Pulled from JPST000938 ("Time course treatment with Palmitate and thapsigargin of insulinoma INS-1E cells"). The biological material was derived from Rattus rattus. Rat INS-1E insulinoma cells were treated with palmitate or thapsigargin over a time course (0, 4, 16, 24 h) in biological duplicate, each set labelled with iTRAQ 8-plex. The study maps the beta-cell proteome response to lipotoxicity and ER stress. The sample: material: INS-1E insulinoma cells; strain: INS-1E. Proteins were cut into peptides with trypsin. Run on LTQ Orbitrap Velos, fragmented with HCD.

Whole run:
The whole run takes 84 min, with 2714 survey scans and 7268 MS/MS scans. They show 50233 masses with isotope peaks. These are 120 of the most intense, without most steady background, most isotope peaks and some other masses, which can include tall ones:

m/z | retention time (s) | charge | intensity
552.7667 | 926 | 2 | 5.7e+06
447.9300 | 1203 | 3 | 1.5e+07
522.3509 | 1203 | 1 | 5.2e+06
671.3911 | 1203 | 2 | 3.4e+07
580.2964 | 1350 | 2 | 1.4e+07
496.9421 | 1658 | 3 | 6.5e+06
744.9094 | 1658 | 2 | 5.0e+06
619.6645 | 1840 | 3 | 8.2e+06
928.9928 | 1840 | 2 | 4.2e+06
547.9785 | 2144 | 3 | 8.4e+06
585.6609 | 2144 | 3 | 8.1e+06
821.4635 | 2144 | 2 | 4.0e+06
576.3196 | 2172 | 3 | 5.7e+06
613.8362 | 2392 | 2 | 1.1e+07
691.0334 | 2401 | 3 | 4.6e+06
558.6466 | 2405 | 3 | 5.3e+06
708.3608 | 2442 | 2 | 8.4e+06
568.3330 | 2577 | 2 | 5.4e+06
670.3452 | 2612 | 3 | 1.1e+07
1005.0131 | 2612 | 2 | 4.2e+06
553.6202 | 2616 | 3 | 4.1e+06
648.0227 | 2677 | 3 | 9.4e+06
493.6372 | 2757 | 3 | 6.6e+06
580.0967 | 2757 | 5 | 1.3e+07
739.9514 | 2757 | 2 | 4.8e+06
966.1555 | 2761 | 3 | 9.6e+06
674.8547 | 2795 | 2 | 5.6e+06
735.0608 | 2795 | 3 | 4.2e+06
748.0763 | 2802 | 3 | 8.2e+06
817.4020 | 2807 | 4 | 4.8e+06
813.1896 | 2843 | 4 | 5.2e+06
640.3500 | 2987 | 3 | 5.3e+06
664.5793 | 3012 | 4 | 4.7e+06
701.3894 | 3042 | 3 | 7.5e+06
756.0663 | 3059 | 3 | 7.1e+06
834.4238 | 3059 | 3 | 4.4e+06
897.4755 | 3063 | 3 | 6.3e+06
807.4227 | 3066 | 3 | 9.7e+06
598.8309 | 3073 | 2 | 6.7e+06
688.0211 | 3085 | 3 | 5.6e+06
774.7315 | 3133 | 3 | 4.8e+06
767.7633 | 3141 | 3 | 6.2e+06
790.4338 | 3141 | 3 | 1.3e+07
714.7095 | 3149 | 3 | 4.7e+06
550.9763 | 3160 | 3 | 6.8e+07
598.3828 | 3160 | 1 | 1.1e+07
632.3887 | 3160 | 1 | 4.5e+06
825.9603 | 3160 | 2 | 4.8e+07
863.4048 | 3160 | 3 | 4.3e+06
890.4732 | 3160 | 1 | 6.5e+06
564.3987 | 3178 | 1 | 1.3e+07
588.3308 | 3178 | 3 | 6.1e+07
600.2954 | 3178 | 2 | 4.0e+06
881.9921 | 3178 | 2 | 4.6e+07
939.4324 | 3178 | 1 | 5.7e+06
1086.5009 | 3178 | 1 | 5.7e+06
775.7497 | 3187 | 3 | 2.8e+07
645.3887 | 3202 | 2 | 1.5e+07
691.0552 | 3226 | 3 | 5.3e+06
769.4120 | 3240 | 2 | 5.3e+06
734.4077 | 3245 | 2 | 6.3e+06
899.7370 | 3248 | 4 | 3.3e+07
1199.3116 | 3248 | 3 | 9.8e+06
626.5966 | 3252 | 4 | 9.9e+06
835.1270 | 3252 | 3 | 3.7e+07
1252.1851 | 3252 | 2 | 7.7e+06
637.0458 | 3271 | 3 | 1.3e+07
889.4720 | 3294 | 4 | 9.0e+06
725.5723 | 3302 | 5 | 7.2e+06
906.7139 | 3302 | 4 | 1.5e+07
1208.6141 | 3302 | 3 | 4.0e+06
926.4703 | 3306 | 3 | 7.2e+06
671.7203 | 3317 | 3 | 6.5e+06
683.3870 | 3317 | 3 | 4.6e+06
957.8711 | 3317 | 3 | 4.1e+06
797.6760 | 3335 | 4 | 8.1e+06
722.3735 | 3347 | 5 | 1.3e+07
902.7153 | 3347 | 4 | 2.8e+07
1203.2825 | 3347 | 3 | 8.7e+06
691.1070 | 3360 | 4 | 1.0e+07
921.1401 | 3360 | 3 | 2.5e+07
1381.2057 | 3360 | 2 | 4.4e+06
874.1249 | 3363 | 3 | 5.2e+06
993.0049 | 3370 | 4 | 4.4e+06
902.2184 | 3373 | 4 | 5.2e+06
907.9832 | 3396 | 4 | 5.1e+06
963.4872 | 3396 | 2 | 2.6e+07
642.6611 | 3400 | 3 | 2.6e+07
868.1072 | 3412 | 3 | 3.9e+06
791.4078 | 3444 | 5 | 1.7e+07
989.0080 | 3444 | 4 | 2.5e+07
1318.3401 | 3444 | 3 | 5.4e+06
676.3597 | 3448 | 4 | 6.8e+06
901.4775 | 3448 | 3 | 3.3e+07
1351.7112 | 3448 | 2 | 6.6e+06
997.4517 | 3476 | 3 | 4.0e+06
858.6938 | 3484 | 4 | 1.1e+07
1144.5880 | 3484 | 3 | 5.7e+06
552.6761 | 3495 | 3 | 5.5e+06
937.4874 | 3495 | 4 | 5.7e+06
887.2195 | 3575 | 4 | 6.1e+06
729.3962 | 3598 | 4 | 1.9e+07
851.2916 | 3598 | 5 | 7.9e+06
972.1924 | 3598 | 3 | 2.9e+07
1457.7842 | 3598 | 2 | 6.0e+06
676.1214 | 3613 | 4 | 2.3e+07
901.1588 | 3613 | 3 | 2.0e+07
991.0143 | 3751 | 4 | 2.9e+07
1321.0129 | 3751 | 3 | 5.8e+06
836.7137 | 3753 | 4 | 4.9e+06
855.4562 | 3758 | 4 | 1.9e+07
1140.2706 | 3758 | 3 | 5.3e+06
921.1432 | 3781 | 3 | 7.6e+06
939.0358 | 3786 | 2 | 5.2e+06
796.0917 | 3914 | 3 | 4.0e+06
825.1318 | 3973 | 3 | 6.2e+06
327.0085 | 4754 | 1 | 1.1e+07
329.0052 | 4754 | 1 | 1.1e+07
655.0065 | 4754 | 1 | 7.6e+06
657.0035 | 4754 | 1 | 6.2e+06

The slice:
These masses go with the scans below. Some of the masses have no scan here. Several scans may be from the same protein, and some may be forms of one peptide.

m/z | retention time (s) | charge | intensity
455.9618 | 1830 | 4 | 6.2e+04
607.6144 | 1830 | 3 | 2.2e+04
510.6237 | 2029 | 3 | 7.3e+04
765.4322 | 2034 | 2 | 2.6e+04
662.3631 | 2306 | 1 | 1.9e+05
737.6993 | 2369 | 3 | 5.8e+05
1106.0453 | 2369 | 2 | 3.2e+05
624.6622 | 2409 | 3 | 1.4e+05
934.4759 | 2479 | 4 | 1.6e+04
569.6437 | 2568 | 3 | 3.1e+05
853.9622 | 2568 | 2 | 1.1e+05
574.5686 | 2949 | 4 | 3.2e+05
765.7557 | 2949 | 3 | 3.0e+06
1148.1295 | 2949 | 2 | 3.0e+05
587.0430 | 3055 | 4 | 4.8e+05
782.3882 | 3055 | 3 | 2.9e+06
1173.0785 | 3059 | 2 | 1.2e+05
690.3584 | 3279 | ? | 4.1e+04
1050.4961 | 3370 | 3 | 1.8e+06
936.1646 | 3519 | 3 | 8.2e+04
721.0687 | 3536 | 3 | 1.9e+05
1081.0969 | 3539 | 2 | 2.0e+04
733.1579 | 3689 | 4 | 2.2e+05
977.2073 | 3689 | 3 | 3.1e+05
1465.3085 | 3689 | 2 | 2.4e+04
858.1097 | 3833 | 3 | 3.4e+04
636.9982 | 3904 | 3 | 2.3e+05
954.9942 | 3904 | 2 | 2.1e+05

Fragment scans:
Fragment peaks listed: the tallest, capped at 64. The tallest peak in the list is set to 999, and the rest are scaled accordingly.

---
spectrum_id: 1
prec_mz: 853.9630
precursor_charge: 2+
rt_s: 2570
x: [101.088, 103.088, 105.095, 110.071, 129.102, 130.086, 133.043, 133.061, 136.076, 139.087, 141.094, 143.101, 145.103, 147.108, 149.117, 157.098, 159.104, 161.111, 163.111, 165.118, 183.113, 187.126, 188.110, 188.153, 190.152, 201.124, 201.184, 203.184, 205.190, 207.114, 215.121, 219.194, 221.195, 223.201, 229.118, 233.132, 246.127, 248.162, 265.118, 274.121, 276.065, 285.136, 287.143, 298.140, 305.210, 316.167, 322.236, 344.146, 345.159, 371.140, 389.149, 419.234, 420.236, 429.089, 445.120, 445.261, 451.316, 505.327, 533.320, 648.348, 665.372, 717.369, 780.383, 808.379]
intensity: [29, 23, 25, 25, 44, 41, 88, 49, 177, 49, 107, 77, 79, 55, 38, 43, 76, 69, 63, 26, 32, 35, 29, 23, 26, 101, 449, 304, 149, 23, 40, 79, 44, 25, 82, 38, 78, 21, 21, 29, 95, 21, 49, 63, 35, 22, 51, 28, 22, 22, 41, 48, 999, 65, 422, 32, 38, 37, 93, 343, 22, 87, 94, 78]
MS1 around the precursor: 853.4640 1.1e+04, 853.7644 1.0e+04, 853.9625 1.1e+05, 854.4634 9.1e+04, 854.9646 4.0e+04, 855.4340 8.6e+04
Fragment ions: {"451.316": "y(1)", "420.236": "b(1)", "533.320": "b(2)", "648.348": "b(3)", "808.379": "b(4)", "505.327": "a(2)", "780.383": "a(4)", "345.159": "internal C(+57.02)IA", "389.149": "internal IDC(+57.02)", "133.043": "imm C(cam)", "136.076": "imm Y", "305.210": "intact tag"}
Interpretation: (+304.21)-DIDC(+57.02)IAYTK(+304.21) (very high)
From: tRNA N6-adenosine threonylcarbamoyltransferase (Osgep, Q9WVS2, Rattus norvegicus)

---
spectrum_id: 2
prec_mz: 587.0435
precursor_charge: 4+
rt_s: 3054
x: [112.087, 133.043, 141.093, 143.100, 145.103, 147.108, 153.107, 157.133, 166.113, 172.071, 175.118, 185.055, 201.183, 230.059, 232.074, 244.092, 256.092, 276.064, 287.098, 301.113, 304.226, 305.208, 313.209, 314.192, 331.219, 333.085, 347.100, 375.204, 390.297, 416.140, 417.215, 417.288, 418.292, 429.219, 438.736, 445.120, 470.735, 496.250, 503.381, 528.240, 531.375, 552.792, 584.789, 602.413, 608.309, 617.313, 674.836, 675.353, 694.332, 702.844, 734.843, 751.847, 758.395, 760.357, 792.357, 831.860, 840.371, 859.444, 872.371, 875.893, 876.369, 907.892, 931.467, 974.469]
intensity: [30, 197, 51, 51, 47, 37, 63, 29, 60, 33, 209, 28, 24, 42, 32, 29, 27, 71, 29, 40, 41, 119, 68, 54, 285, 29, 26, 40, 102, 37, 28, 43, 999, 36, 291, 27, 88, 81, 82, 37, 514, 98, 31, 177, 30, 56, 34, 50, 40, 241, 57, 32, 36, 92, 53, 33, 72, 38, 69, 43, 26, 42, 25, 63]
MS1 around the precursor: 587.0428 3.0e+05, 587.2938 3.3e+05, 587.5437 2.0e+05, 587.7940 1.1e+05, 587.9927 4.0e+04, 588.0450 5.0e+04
Fragment ions: {"175.118": "y(1)", "331.219": "y(2)", "166.113": "y(2)^2", "470.735": "y(7)^2", "584.789": "y(9)^2", "734.843": "y(12)^2", "792.357": "y(13)^2", "872.371": "y(14)^2", "907.892": "y(15)^2", "418.292": "b(1)", "531.375": "b(2)", "602.413": "b(3)", "313.209": "y(2)-H2O", "314.192": "y(2)-NH3", "429.219": "y(3)-NH3", "675.353": "y(5)-NH3", "438.736": "y(7)-CH4SO^2", "552.792": "y(9)-CH4SO^2", "702.844": "y(12)-CH4SO^2", "760.357": "y(13)-CH4SO^2", "840.371": "y(14)-CH4SO^2", "875.893": "y(15)-CH4SO^2", "390.297": "a(1)", "503.381": "a(2)", "172.071": "internal GN", "232.074": "internal AC(+57.02)", "244.092": "internal NE", "276.064": "internal C(+57.02)D", "287.098": "internal DGN", "301.113": "internal GNE", "333.085": "internal C(+57.02)DG", "347.100": "internal AC(+57.02)D", "416.140": "internal DGNE", "112.087": "imm R-NH3", "133.043": "imm C(cam)", "305.208": "intact tag"}
Interpretation: (+304.21)-LLAC(+57.02)DGNEIDTM(+15.99)FVDRR (very high)
From: Phosphatidylserine lipase ABHD16A (Abhd16a, Q6MG55, Rattus norvegicus)

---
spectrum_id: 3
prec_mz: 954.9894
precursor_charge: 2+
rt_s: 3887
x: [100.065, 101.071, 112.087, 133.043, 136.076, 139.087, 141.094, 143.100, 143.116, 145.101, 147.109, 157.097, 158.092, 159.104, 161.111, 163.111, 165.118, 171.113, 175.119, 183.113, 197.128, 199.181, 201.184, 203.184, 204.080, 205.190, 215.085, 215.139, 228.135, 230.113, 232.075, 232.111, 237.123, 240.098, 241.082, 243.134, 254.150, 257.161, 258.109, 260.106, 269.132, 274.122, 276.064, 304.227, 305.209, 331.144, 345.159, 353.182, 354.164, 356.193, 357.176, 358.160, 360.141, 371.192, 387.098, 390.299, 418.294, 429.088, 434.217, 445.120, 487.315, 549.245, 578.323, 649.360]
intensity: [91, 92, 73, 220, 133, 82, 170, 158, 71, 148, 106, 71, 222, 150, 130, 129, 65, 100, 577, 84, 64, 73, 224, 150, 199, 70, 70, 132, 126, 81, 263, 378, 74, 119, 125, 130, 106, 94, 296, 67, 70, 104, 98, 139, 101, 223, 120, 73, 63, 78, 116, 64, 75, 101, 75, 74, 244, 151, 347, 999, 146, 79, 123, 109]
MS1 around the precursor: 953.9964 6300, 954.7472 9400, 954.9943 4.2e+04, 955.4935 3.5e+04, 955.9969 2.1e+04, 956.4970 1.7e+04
Fragment ions: {"175.119": "y(1)", "434.217": "y(3)", "549.245": "y(4)", "418.294": "b(1)", "578.323": "b(2)", "649.360": "b(3)", "158.092": "y(1)-NH3", "257.161": "y(2)-NH3", "390.299": "a(1)", "101.071": "imm Q", "112.087": "imm R-NH3", "133.043": "imm C(cam)", "305.209": "intact tag"}
Interpretation: (+304.21)-IC(+57.02)AVQEIIEDC(+57.02)VR (very high)
From: BAG family molecular chaperone regulator 5 (Bag5, Q5QJC9, Rattus norvegicus)

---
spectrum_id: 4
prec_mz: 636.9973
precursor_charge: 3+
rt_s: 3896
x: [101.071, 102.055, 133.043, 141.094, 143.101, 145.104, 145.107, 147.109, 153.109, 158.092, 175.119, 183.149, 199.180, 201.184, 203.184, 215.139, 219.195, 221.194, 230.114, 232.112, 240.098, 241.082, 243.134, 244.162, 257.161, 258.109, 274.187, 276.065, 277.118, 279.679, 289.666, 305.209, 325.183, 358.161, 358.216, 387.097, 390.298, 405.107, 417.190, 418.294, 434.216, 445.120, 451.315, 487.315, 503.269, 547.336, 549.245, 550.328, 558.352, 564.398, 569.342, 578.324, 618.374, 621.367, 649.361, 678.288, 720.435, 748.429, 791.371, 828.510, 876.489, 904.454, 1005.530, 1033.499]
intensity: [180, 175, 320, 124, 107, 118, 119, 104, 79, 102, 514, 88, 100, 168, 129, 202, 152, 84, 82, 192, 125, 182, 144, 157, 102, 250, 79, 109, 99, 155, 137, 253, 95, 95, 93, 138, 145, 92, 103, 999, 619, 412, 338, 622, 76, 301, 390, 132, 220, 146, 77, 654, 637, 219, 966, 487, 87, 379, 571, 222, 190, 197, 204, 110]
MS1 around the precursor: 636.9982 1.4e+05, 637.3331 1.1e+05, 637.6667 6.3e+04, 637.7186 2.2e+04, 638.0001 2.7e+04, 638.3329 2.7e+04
The same neutral mass as scan 3, in a different charge state and at about the same time. Recurring here: scan 3's b(1), b(2), b(3), y(1), y(3) and y(4).
Fragment ions: {"175.119": "y(1)", "274.187": "y(2)", "434.216": "y(3)", "549.245": "y(4)", "678.288": "y(5)", "791.371": "y(6)", "904.454": "y(7)", "1033.499": "y(8)", "418.294": "b(1)", "578.324": "b(2)", "649.361": "b(3)", "748.429": "b(4)", "876.489": "b(5)", "1005.530": "b(6)", "158.092": "y(1)-NH3", "257.161": "y(2)-NH3", "417.190": "y(3)-NH3", "390.298": "a(1)", "550.328": "a(2)", "621.367": "a(3)", "720.435": "a(4)", "215.139": "internal EI-CO", "230.114": "internal QE-CO", "240.098": "internal QE-H2O", "243.134": "internal EI", "258.109": "internal QE", "276.065": "internal DC(+57.02)", "358.161": "internal IED", "387.097": "internal EDC(+57.02)-H2O", "405.107": "internal EDC(+57.02)", "101.071": "imm Q", "102.055": "imm E", "133.043": "imm C(cam)", "305.209": "intact tag"}
Interpretation: (+304.21)-IC(+57.02)AVQEIIEDC(+57.02)VR (very high)
From: BAG family molecular chaperone regulator 5 (Bag5, Q5QJC9, Rattus norvegicus)

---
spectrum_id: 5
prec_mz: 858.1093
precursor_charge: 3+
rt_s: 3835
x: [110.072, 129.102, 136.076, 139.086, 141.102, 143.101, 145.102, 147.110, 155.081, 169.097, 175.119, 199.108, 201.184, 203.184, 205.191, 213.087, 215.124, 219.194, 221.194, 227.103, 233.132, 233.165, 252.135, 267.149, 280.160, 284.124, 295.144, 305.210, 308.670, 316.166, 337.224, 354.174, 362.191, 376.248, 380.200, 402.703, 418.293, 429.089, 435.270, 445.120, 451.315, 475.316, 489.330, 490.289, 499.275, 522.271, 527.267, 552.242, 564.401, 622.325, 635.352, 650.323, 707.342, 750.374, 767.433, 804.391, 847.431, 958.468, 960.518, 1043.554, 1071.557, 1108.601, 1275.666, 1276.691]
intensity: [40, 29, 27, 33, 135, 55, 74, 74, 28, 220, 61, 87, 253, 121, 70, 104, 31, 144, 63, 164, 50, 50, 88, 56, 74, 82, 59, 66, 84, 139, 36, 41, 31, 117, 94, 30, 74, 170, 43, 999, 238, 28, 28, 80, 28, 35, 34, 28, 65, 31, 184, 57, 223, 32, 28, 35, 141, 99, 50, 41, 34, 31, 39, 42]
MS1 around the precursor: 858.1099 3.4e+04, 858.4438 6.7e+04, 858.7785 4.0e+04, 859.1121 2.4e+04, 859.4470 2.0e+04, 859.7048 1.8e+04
Fragment ions: {"435.270": "y(3)", "635.352": "y(5)", "750.374": "y(6)", "847.431": "y(7)", "960.518": "y(8)", "1275.666": "y(11)", "376.248": "b(1)", "490.289": "b(2)", "650.323": "b(3)", "707.342": "b(4)", "804.391": "b(5)", "958.468": "b(7)", "1071.557": "b(8)", "622.325": "a(3)", "1043.554": "a(8)", "305.210": "intact tag", "1276.691": "y(11) isotope"}
Interpretation: (+304.21)-ANC(+57.02)GPPGLPEPAFLPDAERFL (very high)
From: Centrosomal protein 170B (Cep170b, D4A1G8, Rattus norvegicus)

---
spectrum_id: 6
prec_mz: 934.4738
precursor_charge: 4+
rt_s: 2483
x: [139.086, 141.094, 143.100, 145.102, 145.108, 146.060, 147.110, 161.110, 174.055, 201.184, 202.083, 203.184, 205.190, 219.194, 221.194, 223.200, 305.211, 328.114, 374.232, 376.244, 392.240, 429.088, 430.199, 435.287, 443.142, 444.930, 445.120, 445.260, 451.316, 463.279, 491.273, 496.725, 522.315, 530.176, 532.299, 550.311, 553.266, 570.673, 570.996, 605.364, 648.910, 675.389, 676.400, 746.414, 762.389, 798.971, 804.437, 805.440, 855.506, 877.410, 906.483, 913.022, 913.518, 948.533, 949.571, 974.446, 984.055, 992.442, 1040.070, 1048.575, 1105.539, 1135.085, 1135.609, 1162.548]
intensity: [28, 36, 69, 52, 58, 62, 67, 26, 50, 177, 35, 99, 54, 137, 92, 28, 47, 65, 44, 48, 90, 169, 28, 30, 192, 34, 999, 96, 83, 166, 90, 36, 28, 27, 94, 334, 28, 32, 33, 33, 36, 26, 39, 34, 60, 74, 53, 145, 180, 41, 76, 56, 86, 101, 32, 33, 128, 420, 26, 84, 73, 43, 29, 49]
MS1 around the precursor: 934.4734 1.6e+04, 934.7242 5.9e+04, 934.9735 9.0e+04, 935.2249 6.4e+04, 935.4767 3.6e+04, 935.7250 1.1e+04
Fragment ions: {"451.316": "y(1)", "648.910": "y(5)^2", "798.971": "y(8)^2", "855.506": "y(9)^2", "570.673": "y(9)^3", "913.022": "y(10)^2", "948.533": "y(11)^2", "984.055": "y(12)^2", "1048.575": "y(13)^2", "392.240": "b(1)", "463.279": "b(2)", "550.311": "b(3)", "762.389": "b(5)", "877.410": "b(6)", "992.442": "b(7)", "1162.548": "b(9)", "1040.070": "y(13)-NH3^2", "532.299": "b(3)-H2O", "435.287": "a(2)", "522.315": "a(3)", "328.114": "internal PDD", "443.142": "internal PDDD", "305.211": "intact tag", "913.518": "y(10)^2 isotope"}
Interpretation: (+304.21)-SASPDDDLGSSN(+0.98)WEAADLGNEERK(+304.21)QK(+304.21) with an M+2 precursor (moderate); (+304.21)-SASPDDDLGSSNWEAADLGNEERK(+304.21)QK(+304.21) with an M+3 precursor (very low)
The 1 Da shift has two readings: isotope or deamidation.
From: Small acidic protein (C1h11orf58, A6I8D2, Rattus norvegicus)

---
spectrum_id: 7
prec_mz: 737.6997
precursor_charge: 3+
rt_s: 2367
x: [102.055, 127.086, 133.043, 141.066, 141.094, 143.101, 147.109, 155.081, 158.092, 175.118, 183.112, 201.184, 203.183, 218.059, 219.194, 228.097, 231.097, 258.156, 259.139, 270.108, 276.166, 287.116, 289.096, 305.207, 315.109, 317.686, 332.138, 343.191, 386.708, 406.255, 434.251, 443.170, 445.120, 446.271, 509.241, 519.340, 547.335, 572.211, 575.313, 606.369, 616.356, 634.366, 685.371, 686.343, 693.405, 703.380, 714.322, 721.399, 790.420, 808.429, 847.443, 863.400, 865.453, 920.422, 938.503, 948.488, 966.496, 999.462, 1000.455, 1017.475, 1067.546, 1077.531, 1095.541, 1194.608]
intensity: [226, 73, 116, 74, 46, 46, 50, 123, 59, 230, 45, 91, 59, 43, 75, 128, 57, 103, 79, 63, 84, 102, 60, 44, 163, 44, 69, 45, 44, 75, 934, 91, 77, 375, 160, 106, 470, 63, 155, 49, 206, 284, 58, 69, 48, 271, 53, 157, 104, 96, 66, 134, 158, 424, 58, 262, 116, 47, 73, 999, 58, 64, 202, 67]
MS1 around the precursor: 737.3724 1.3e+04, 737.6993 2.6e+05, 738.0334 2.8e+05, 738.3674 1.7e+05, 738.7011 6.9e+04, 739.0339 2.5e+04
Fragment ions: {"175.118": "y(1)", "276.166": "y(2)", "446.271": "y(4)", "575.313": "y(5)", "863.400": "y(7)", "920.422": "y(8)", "1017.475": "y(9)", "509.241": "y(9)^2", "434.251": "b(1)", "547.335": "b(2)", "634.366": "b(3)", "721.399": "b(4)", "808.429": "b(5)", "865.453": "b(6)", "966.496": "b(7)", "1095.541": "b(8)", "1194.608": "b(9)", "158.092": "y(1)-NH3", "258.156": "y(2)-H2O", "259.139": "y(2)-NH3", "686.343": "y(6)-NH3", "999.462": "y(9)-H2O", "1000.455": "y(9)-NH3", "616.356": "b(3)-H2O", "790.420": "b(5)-H2O", "847.443": "b(6)-H2O", "948.488": "b(7)-H2O", "1077.531": "b(8)-H2O", "406.255": "a(1)", "519.340": "a(2)", "606.369": "a(3)", "693.405": "a(4)", "938.503": "a(7)", "1067.546": "a(8)", "127.086": "internal PG-CO", "155.081": "internal PG", "218.059": "internal GC(+57.02)", "231.097": "internal TE", "289.096": "internal C(+57.02)Q", "315.109": "internal PGC(+57.02)", "443.170": "internal PGC(+57.02)Q", "572.211": "internal PGC(+57.02)QE", "102.055": "imm E", "133.043": "imm C(cam)", "305.207": "intact tag"}
Interpretation: (+304.21)-ELSSSGTEVPGC(+57.02)QEGLTR (very high)
From: E3 ubiquitin-protein ligase BRE1B (Rnf40, Q8CJB9, Rattus norvegicus)

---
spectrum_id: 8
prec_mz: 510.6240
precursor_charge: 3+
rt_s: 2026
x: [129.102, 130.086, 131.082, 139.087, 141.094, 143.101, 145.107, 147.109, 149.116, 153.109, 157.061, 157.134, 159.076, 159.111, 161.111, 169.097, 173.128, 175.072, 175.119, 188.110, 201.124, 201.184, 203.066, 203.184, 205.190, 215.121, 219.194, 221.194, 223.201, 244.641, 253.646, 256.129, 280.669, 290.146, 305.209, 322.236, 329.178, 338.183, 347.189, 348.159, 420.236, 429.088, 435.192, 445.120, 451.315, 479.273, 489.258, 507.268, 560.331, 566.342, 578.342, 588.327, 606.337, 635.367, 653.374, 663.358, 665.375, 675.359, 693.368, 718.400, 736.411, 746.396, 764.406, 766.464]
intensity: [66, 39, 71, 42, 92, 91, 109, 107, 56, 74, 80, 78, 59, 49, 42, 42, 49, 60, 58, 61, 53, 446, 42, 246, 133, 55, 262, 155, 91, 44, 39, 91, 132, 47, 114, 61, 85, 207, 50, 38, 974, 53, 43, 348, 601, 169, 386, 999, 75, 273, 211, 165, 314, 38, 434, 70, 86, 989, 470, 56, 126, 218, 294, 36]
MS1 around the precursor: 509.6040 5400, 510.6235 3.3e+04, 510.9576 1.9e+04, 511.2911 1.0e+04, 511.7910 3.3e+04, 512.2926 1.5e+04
Fragment ions: {"451.315": "y(1)", "566.342": "y(2)", "653.374": "y(3)", "766.464": "y(4)", "420.236": "b(1)", "507.268": "b(2)", "606.337": "b(3)", "693.368": "b(4)", "764.406": "b(5)", "635.367": "y(3)-H2O", "489.258": "b(2)-H2O", "588.327": "b(3)-H2O", "675.359": "b(4)-H2O", "746.396": "b(5)-H2O", "479.273": "a(2)", "578.342": "a(3)", "665.375": "a(4)", "736.411": "a(5)", "131.082": "internal SA-CO", "159.076": "internal SA", "173.128": "internal LS-CO", "175.072": "internal SD-CO", "201.124": "internal LS", "203.066": "internal SD", "305.209": "intact tag"}
Interpretation: (+304.21)-DSVSALSDK(+304.21) (very high)
From: Motile sperm domain-containing protein 2 (Mospd2, A0A0G2K8D1, Rattus norvegicus)

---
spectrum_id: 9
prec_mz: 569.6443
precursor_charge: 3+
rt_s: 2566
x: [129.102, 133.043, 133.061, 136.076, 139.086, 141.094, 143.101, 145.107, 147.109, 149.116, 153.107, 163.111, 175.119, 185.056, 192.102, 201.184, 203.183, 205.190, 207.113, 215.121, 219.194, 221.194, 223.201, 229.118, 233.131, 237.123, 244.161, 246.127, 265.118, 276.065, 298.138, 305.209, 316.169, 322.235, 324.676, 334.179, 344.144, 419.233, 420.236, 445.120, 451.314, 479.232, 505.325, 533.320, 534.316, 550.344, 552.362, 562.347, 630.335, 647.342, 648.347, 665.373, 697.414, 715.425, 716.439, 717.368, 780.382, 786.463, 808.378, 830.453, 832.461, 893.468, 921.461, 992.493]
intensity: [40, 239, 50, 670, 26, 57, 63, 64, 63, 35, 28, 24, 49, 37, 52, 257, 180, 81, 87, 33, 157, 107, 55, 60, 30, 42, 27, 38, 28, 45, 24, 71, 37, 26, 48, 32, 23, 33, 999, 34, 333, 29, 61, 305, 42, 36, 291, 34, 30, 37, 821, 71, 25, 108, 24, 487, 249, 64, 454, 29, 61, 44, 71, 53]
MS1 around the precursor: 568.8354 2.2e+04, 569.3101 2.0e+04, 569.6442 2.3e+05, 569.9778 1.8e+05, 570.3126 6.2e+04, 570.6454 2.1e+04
Same neutral mass as scan 1, at another charge and at about the same time. Recurring here: that scan's b(1), b(2), b(3), b(4) and y(1).
Fragment ions: {"451.314": "y(1)", "552.362": "y(2)", "715.425": "y(3)", "786.463": "y(4)", "420.236": "b(1)", "533.320": "b(2)", "648.347": "b(3)", "808.378": "b(4)", "921.461": "b(5)", "992.493": "b(6)", "697.414": "y(3)-H2O", "630.335": "b(3)-H2O", "505.325": "a(2)", "780.382": "a(4)", "893.468": "a(5)", "229.118": "internal ID", "237.123": "internal YT-CO", "265.118": "internal YT", "276.065": "internal DC(+57.02)", "133.043": "imm C(cam)", "136.076": "imm Y", "305.209": "intact tag", "534.316": "b(2) isotope", "716.439": "y(3) isotope"}
Interpretation: (+304.21)-DIDC(+57.02)IAYTK(+304.21) (very high)
From: tRNA N6-adenosine threonylcarbamoyltransferase (Osgep, Q9WVS2, Rattus norvegicus)

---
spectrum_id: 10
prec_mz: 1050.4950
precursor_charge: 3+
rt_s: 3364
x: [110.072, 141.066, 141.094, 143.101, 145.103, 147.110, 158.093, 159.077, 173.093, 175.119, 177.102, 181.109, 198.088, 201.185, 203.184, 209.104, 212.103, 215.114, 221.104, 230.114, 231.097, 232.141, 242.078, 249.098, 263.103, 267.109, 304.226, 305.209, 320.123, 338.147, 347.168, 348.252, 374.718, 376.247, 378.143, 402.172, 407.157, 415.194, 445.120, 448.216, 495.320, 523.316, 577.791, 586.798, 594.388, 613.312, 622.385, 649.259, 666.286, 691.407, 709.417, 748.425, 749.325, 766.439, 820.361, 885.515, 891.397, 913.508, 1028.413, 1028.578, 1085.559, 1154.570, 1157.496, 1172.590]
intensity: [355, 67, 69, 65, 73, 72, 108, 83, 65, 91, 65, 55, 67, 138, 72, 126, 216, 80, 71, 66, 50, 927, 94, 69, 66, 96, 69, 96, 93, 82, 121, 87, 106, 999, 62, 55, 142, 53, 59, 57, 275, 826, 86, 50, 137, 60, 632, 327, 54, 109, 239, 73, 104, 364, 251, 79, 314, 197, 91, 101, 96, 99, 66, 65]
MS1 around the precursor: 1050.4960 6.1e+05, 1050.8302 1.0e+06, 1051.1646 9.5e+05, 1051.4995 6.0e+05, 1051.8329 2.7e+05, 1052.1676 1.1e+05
Fragment ions: {"175.119": "y(1)", "232.141": "y(2)", "347.168": "y(3)", "448.216": "y(4)", "666.286": "y(5)", "376.247": "b(1)", "523.316": "b(2)", "622.385": "b(3)", "709.417": "b(4)", "766.439": "b(5)", "913.508": "b(6)", "1085.559": "b(8)", "1172.590": "b(9)", "158.093": "y(1)-NH3", "215.114": "y(2)-NH3", "649.259": "y(5)-NH3", "749.325": "y(6)-CH4SO", "820.361": "y(7)-CH4SO", "891.397": "y(8)-CH4SO", "1157.496": "y(10)-CH4SO", "691.407": "b(4)-H2O", "748.425": "b(5)-H2O", "1154.570": "b(9)-H2O", "348.252": "a(1)", "495.320": "a(2)", "594.388": "a(3)", "885.515": "a(6)", "141.066": "internal SA-H2O", "159.077": "internal SA", "173.093": "internal TA", "181.109": "internal HA-CO", "209.104": "internal HA", "212.103": "internal AGT-H2O", "230.114": "internal AGT", "231.097": "internal TE", "249.098": "internal EH-H2O", "263.103": "internal FD", "267.109": "internal EH", "320.123": "internal W(+31.99)T", "338.147": "internal EHA", "407.157": "internal SGFD", "110.072": "imm H", "305.209": "intact tag"}
Interpretation: (+304.21)-AFVSGFDGSAGTAIITEEHAAM(+15.99)W(+31.99)TDGR (moderate); (+304.21)-AFVSGFDGSAGTAIITEEH(+15.99)AAMW(+31.99)TDGR (very low)
The doubt is over which residue is modified.
From: Xaa-Pro aminopeptidase 1 (Xpnpep1, O54975, Rattus norvegicus)

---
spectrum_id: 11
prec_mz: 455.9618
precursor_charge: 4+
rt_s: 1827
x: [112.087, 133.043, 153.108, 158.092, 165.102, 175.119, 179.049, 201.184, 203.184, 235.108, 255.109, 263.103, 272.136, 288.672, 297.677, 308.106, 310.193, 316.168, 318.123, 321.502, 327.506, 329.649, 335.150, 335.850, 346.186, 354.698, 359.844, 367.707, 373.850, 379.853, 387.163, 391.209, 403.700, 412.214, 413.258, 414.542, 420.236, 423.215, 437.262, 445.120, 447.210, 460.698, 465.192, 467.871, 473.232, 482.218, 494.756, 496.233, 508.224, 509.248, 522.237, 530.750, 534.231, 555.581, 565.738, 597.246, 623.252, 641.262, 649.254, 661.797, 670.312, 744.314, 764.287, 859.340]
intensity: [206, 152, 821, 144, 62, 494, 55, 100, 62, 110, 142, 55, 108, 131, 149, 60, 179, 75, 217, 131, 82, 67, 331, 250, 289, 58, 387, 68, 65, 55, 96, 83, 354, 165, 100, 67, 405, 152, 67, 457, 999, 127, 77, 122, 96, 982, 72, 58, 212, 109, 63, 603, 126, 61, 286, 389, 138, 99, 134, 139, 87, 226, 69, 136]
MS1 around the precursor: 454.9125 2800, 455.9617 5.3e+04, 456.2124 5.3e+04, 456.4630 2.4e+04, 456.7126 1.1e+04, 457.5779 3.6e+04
Fragment ions: {"175.119": "y(1)", "335.150": "y(2)", "482.218": "y(3)", "597.246": "y(4)", "744.314": "y(5)", "859.340": "y(6)", "508.224": "y(7)^2", "565.738": "y(8)^2", "623.252": "y(9)^2", "467.871": "y(10)^3", "420.236": "b(1)", "288.672": "b(2)^2", "346.186": "b(3)^2", "403.700": "b(4)^2", "321.502": "b(5)^3", "359.844": "b(6)^3", "670.312": "b(8)^2", "447.210": "b(8)^3", "496.233": "b(9)^3", "158.092": "y(1)-NH3", "318.123": "y(2)-NH3", "465.192": "y(3)-NH3", "473.232": "b(5)-NH3^2", "530.750": "b(6)-NH3^2", "661.797": "b(8)-NH3^2", "235.108": "internal DF-CO", "263.103": "internal DF", "272.136": "internal RD", "308.106": "internal FC(+57.02)", "387.163": "internal RDD", "534.231": "internal DRDF", "112.087": "imm R-NH3", "133.043": "imm C(cam)"}
Interpretation: (+304.21)-DRDDRDFDFC(+57.02)R (very high)
From: SR-related and CTD-associated factor 8 (Scaf8, Q63623, Rattus norvegicus)

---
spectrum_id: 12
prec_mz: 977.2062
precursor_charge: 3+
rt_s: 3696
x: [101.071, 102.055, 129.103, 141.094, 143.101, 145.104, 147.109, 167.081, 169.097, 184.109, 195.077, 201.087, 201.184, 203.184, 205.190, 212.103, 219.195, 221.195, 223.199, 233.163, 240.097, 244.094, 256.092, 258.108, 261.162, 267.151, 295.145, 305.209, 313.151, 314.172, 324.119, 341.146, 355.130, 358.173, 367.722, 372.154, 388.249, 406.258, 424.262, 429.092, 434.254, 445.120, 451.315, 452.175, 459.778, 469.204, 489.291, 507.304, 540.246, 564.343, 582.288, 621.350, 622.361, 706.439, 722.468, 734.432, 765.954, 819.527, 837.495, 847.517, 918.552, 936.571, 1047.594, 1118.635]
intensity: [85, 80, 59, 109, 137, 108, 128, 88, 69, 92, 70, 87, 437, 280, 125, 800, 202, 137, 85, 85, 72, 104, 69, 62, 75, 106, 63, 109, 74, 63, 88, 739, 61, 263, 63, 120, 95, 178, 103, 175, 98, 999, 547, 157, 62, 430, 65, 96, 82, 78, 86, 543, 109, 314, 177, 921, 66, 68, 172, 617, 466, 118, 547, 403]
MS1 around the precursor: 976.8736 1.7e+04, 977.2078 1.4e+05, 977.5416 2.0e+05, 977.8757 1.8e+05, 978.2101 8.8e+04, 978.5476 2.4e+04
Fragment ions: {"451.315": "y(1)", "722.468": "y(4)", "837.495": "y(5)", "936.571": "y(6)", "406.258": "b(1)", "507.304": "b(2)", "621.350": "b(4)", "734.432": "b(5)", "847.517": "b(6)", "918.552": "b(7)", "1047.594": "b(8)", "1118.635": "b(9)", "459.778": "y(6)-H2O^2", "489.291": "b(2)-H2O", "706.439": "a(5)", "819.527": "a(6)", "314.172": "internal LAE", "341.146": "internal PNE", "372.154": "internal NEQ", "469.204": "internal PNEQ", "582.288": "internal PNEQL", "101.071": "imm Q", "102.055": "imm E", "305.209": "intact tag", "622.361": "b(4) isotope"}
Interpretation: (+304.21)-TTGGLLAEAPNEQLFFVDTGLK(+304.21) (very high)
From: Ribosome biogenesis protein NOP53 (Nop53, Q6QLN3, Rattus norvegicus)

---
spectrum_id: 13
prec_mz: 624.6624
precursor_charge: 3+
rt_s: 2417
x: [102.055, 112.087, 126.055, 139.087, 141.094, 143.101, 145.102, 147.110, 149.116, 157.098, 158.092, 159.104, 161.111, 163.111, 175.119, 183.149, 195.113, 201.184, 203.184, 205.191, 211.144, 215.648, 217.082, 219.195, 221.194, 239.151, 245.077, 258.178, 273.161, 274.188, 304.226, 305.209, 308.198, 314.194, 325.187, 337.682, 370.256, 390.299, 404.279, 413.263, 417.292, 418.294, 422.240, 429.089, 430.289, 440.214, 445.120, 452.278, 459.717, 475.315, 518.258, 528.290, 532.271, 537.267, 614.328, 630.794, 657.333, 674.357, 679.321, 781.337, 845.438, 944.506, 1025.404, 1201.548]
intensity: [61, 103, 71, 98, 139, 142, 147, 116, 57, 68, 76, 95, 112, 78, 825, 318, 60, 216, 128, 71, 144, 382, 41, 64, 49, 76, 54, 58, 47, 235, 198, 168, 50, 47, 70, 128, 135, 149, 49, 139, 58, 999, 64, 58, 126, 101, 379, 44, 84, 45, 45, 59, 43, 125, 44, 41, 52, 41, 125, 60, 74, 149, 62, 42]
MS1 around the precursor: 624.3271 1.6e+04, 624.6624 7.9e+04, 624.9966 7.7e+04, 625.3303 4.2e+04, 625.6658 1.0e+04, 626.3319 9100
Fragment ions: {"175.119": "y(1)", "430.289": "y(3)", "215.648": "y(3)^2", "273.161": "y(4)^2", "674.357": "y(5)", "337.682": "y(5)^2", "459.717": "y(7)^2", "630.794": "y(10)^2", "679.321": "y(11)^2", "418.294": "b(1)", "158.092": "y(1)-NH3", "314.194": "y(2)-NH3", "413.263": "y(3)-NH3", "528.290": "y(4)-NH3", "657.333": "y(5)-NH3", "390.299": "a(1)", "183.149": "internal PL-CO", "195.113": "internal PP", "211.144": "internal PL", "217.082": "internal DE-CO", "245.077": "internal DE", "308.198": "internal PPL", "325.187": "internal PLN", "422.240": "internal PPLN", "440.214": "internal PLND", "537.267": "internal PPLND", "102.055": "imm E", "112.087": "imm R-NH3", "305.209": "intact tag"}
Interpretation: (+304.21)-LPPLNDEDEDVRR (very high)
From: P-type phospholipid transporter (Abca1, A0A8I5ZLK5, Rattus norvegicus)

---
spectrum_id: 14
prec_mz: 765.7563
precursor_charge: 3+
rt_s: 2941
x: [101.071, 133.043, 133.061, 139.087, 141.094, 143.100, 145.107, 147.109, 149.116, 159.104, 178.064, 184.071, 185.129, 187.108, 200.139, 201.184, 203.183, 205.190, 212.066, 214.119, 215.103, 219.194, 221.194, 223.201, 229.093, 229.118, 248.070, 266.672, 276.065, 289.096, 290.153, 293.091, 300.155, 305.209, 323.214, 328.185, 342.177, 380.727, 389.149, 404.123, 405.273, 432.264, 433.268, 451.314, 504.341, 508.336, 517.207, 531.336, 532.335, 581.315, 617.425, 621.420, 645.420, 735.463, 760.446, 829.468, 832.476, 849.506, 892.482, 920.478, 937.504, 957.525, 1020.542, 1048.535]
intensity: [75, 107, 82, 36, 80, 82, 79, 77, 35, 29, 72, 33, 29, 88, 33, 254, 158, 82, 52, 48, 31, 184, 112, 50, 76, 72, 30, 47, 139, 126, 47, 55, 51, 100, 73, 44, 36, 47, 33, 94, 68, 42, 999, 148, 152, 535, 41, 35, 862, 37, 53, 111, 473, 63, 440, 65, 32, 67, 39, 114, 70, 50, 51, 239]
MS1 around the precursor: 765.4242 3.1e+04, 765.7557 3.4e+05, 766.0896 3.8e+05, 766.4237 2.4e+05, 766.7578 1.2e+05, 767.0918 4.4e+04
Fragment ions: {"451.314": "y(1)", "508.336": "y(2)", "621.420": "y(3)", "735.463": "y(4)", "849.506": "y(5)", "433.268": "b(1)", "532.335": "b(2)", "645.420": "b(3)", "760.446": "b(4)", "920.478": "b(5)", "1048.535": "b(6)", "832.476": "y(5)-NH3", "405.273": "a(1)", "504.341": "a(2)", "617.425": "a(3)", "892.482": "a(5)", "1020.542": "a(6)", "185.129": "internal LA", "187.108": "internal DV-CO", "214.119": "internal VN", "215.103": "internal DV", "229.093": "internal NN", "229.118": "internal ID", "248.070": "internal DC(+57.02)-CO", "276.065": "internal DC(+57.02)", "289.096": "internal C(+57.02)Q", "300.155": "internal LAD", "328.185": "internal VID", "342.177": "internal NNL", "389.149": "internal IDC(+57.02)", "404.123": "internal DC(+57.02)Q", "517.207": "internal IDC(+57.02)Q", "101.071": "imm Q", "133.043": "imm C(cam)", "305.209": "intact tag"}
Interpretation: (+304.21)-QVIDC(+57.02)QLADVNNLGK(+304.21) (very high)
From: Cytosol aminopeptidase (Lap3, Q68FS4, Rattus norvegicus)

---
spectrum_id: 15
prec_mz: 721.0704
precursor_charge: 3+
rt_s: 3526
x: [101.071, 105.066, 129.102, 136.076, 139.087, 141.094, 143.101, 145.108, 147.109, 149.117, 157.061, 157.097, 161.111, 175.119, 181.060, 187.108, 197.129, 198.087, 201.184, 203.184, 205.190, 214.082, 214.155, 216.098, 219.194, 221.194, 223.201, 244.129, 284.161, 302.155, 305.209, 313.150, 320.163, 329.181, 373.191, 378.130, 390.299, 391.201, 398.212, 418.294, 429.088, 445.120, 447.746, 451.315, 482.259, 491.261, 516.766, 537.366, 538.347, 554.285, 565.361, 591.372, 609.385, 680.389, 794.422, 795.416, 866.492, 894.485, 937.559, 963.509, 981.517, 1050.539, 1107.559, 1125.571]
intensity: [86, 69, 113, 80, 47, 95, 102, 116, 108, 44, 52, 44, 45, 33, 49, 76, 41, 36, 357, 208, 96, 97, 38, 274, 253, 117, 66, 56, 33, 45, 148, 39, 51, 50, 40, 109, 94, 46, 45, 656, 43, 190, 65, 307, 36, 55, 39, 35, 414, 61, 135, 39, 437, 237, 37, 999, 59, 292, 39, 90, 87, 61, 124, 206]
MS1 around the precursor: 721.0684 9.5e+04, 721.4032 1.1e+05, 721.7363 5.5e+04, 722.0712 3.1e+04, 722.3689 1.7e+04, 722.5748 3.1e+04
Fragment ions: {"451.315": "y(1)", "538.347": "y(2)", "609.385": "y(3)", "937.559": "y(6)", "418.294": "b(1)", "565.361": "b(2)", "680.389": "b(3)", "795.416": "b(4)", "894.485": "b(5)", "981.517": "b(6)", "1125.571": "b(8)", "591.372": "y(3)-H2O", "963.509": "b(6)-H2O", "1050.539": "b(7)-H2O", "1107.559": "b(8)-H2O", "390.299": "a(1)", "537.366": "a(2)", "866.492": "a(5)", "129.102": "internal GV-CO", "157.097": "internal GV", "187.108": "internal VS", "198.087": "internal SQ-H2O", "216.098": "internal SQ", "244.129": "internal SGV", "329.181": "internal SQL", "378.130": "internal FDD", "101.071": "imm Q", "305.209": "intact tag"}
Interpretation: (+304.21)-IFDDVSSGVSQLASK(+304.21) (very high)
From: ADP-ribosylation factor GTPase-activating protein 1 (Arfgap1, Q62848, Rattus norvegicus)

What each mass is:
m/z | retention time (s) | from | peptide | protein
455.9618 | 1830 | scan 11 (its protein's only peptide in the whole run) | (+304.21)-DRDDRDFDFC(+57.02)R | Scaf8 (rests on one peptide)
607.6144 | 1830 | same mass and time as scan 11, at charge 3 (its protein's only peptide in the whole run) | (+304.21)-DRDDRDFDFC(+57.02)R | Scaf8 (rests on one peptide)
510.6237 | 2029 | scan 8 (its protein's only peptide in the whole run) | (+304.21)-DSVSALSDK(+304.21) | Mospd2 (rests on one peptide)
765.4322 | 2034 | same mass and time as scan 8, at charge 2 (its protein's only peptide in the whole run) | (+304.21)-DSVSALSDK(+304.21) | Mospd2 (rests on one peptide)
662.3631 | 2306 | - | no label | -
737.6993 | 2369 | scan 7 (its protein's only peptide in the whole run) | (+304.21)-ELSSSGTEVPGC(+57.02)QEGLTR | Rnf40 (rests on one peptide)
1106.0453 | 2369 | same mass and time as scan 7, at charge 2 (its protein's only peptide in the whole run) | (+304.21)-ELSSSGTEVPGC(+57.02)QEGLTR | Rnf40 (rests on one peptide)
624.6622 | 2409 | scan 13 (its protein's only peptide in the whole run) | (+304.21)-LPPLNDEDEDVRR | Abca1 (rests on one peptide)
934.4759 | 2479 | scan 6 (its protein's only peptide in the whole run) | (+304.21)-SASPDDDLGSSN(+0.98)WEAADLGNEERK(+304.21)QK(+304.21) with an M+2 precursor (uncertain) | C1h11orf58 (rests on one peptide)
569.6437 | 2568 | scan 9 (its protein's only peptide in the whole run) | (+304.21)-DIDC(+57.02)IAYTK(+304.21) | Osgep (rests on one peptide)
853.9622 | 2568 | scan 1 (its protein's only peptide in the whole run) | (+304.21)-DIDC(+57.02)IAYTK(+304.21) | Osgep (rests on one peptide)
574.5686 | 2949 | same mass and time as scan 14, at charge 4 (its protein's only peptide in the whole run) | (+304.21)-QVIDC(+57.02)QLADVNNLGK(+304.21) | Lap3 (rests on one peptide)
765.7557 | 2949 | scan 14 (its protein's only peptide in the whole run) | (+304.21)-QVIDC(+57.02)QLADVNNLGK(+304.21) | Lap3 (rests on one peptide)
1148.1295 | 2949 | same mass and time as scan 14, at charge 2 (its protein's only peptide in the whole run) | (+304.21)-QVIDC(+57.02)QLADVNNLGK(+304.21) | Lap3 (rests on one peptide)
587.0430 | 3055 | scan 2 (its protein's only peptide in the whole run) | (+304.21)-LLAC(+57.02)DGNEIDTM(+15.99)FVDRR | Abhd16a (rests on one peptide)
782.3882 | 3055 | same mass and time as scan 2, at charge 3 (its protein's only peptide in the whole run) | (+304.21)-LLAC(+57.02)DGNEIDTM(+15.99)FVDRR | Abhd16a (rests on one peptide)
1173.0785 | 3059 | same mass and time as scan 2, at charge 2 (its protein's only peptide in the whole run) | (+304.21)-LLAC(+57.02)DGNEIDTM(+15.99)FVDRR | Abhd16a (rests on one peptide)
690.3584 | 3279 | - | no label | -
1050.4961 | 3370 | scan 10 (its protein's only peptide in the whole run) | (+304.21)-AFVSGFDGSAGTAIITEEHAAM(+15.99)W(+31.99)TDGR (site uncertain) | Xpnpep1 (rests on one peptide)
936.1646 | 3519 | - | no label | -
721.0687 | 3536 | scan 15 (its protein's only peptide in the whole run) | (+304.21)-IFDDVSSGVSQLASK(+304.21) | Arfgap1 (rests on one peptide)
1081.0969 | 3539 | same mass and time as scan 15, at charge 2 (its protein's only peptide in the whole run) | (+304.21)-IFDDVSSGVSQLASK(+304.21) | Arfgap1 (rests on one peptide)
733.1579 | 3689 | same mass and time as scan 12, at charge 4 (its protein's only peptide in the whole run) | (+304.21)-TTGGLLAEAPNEQLFFVDTGLK(+304.21) | Nop53 (rests on one peptide)
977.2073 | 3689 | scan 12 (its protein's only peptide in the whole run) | (+304.21)-TTGGLLAEAPNEQLFFVDTGLK(+304.21) | Nop53 (rests on one peptide)
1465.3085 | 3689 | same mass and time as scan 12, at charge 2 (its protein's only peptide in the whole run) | (+304.21)-TTGGLLAEAPNEQLFFVDTGLK(+304.21) | Nop53 (rests on one peptide)
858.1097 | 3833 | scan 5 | (+304.21)-ANC(+57.02)GPPGLPEPAFLPDAERFL | Cep170b
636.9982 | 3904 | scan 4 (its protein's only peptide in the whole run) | (+304.21)-IC(+57.02)AVQEIIEDC(+57.02)VR | Bag5 (rests on one peptide)
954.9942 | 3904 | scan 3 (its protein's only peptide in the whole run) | (+304.21)-IC(+57.02)AVQEIIEDC(+57.02)VR | Bag5 (rests on one peptide)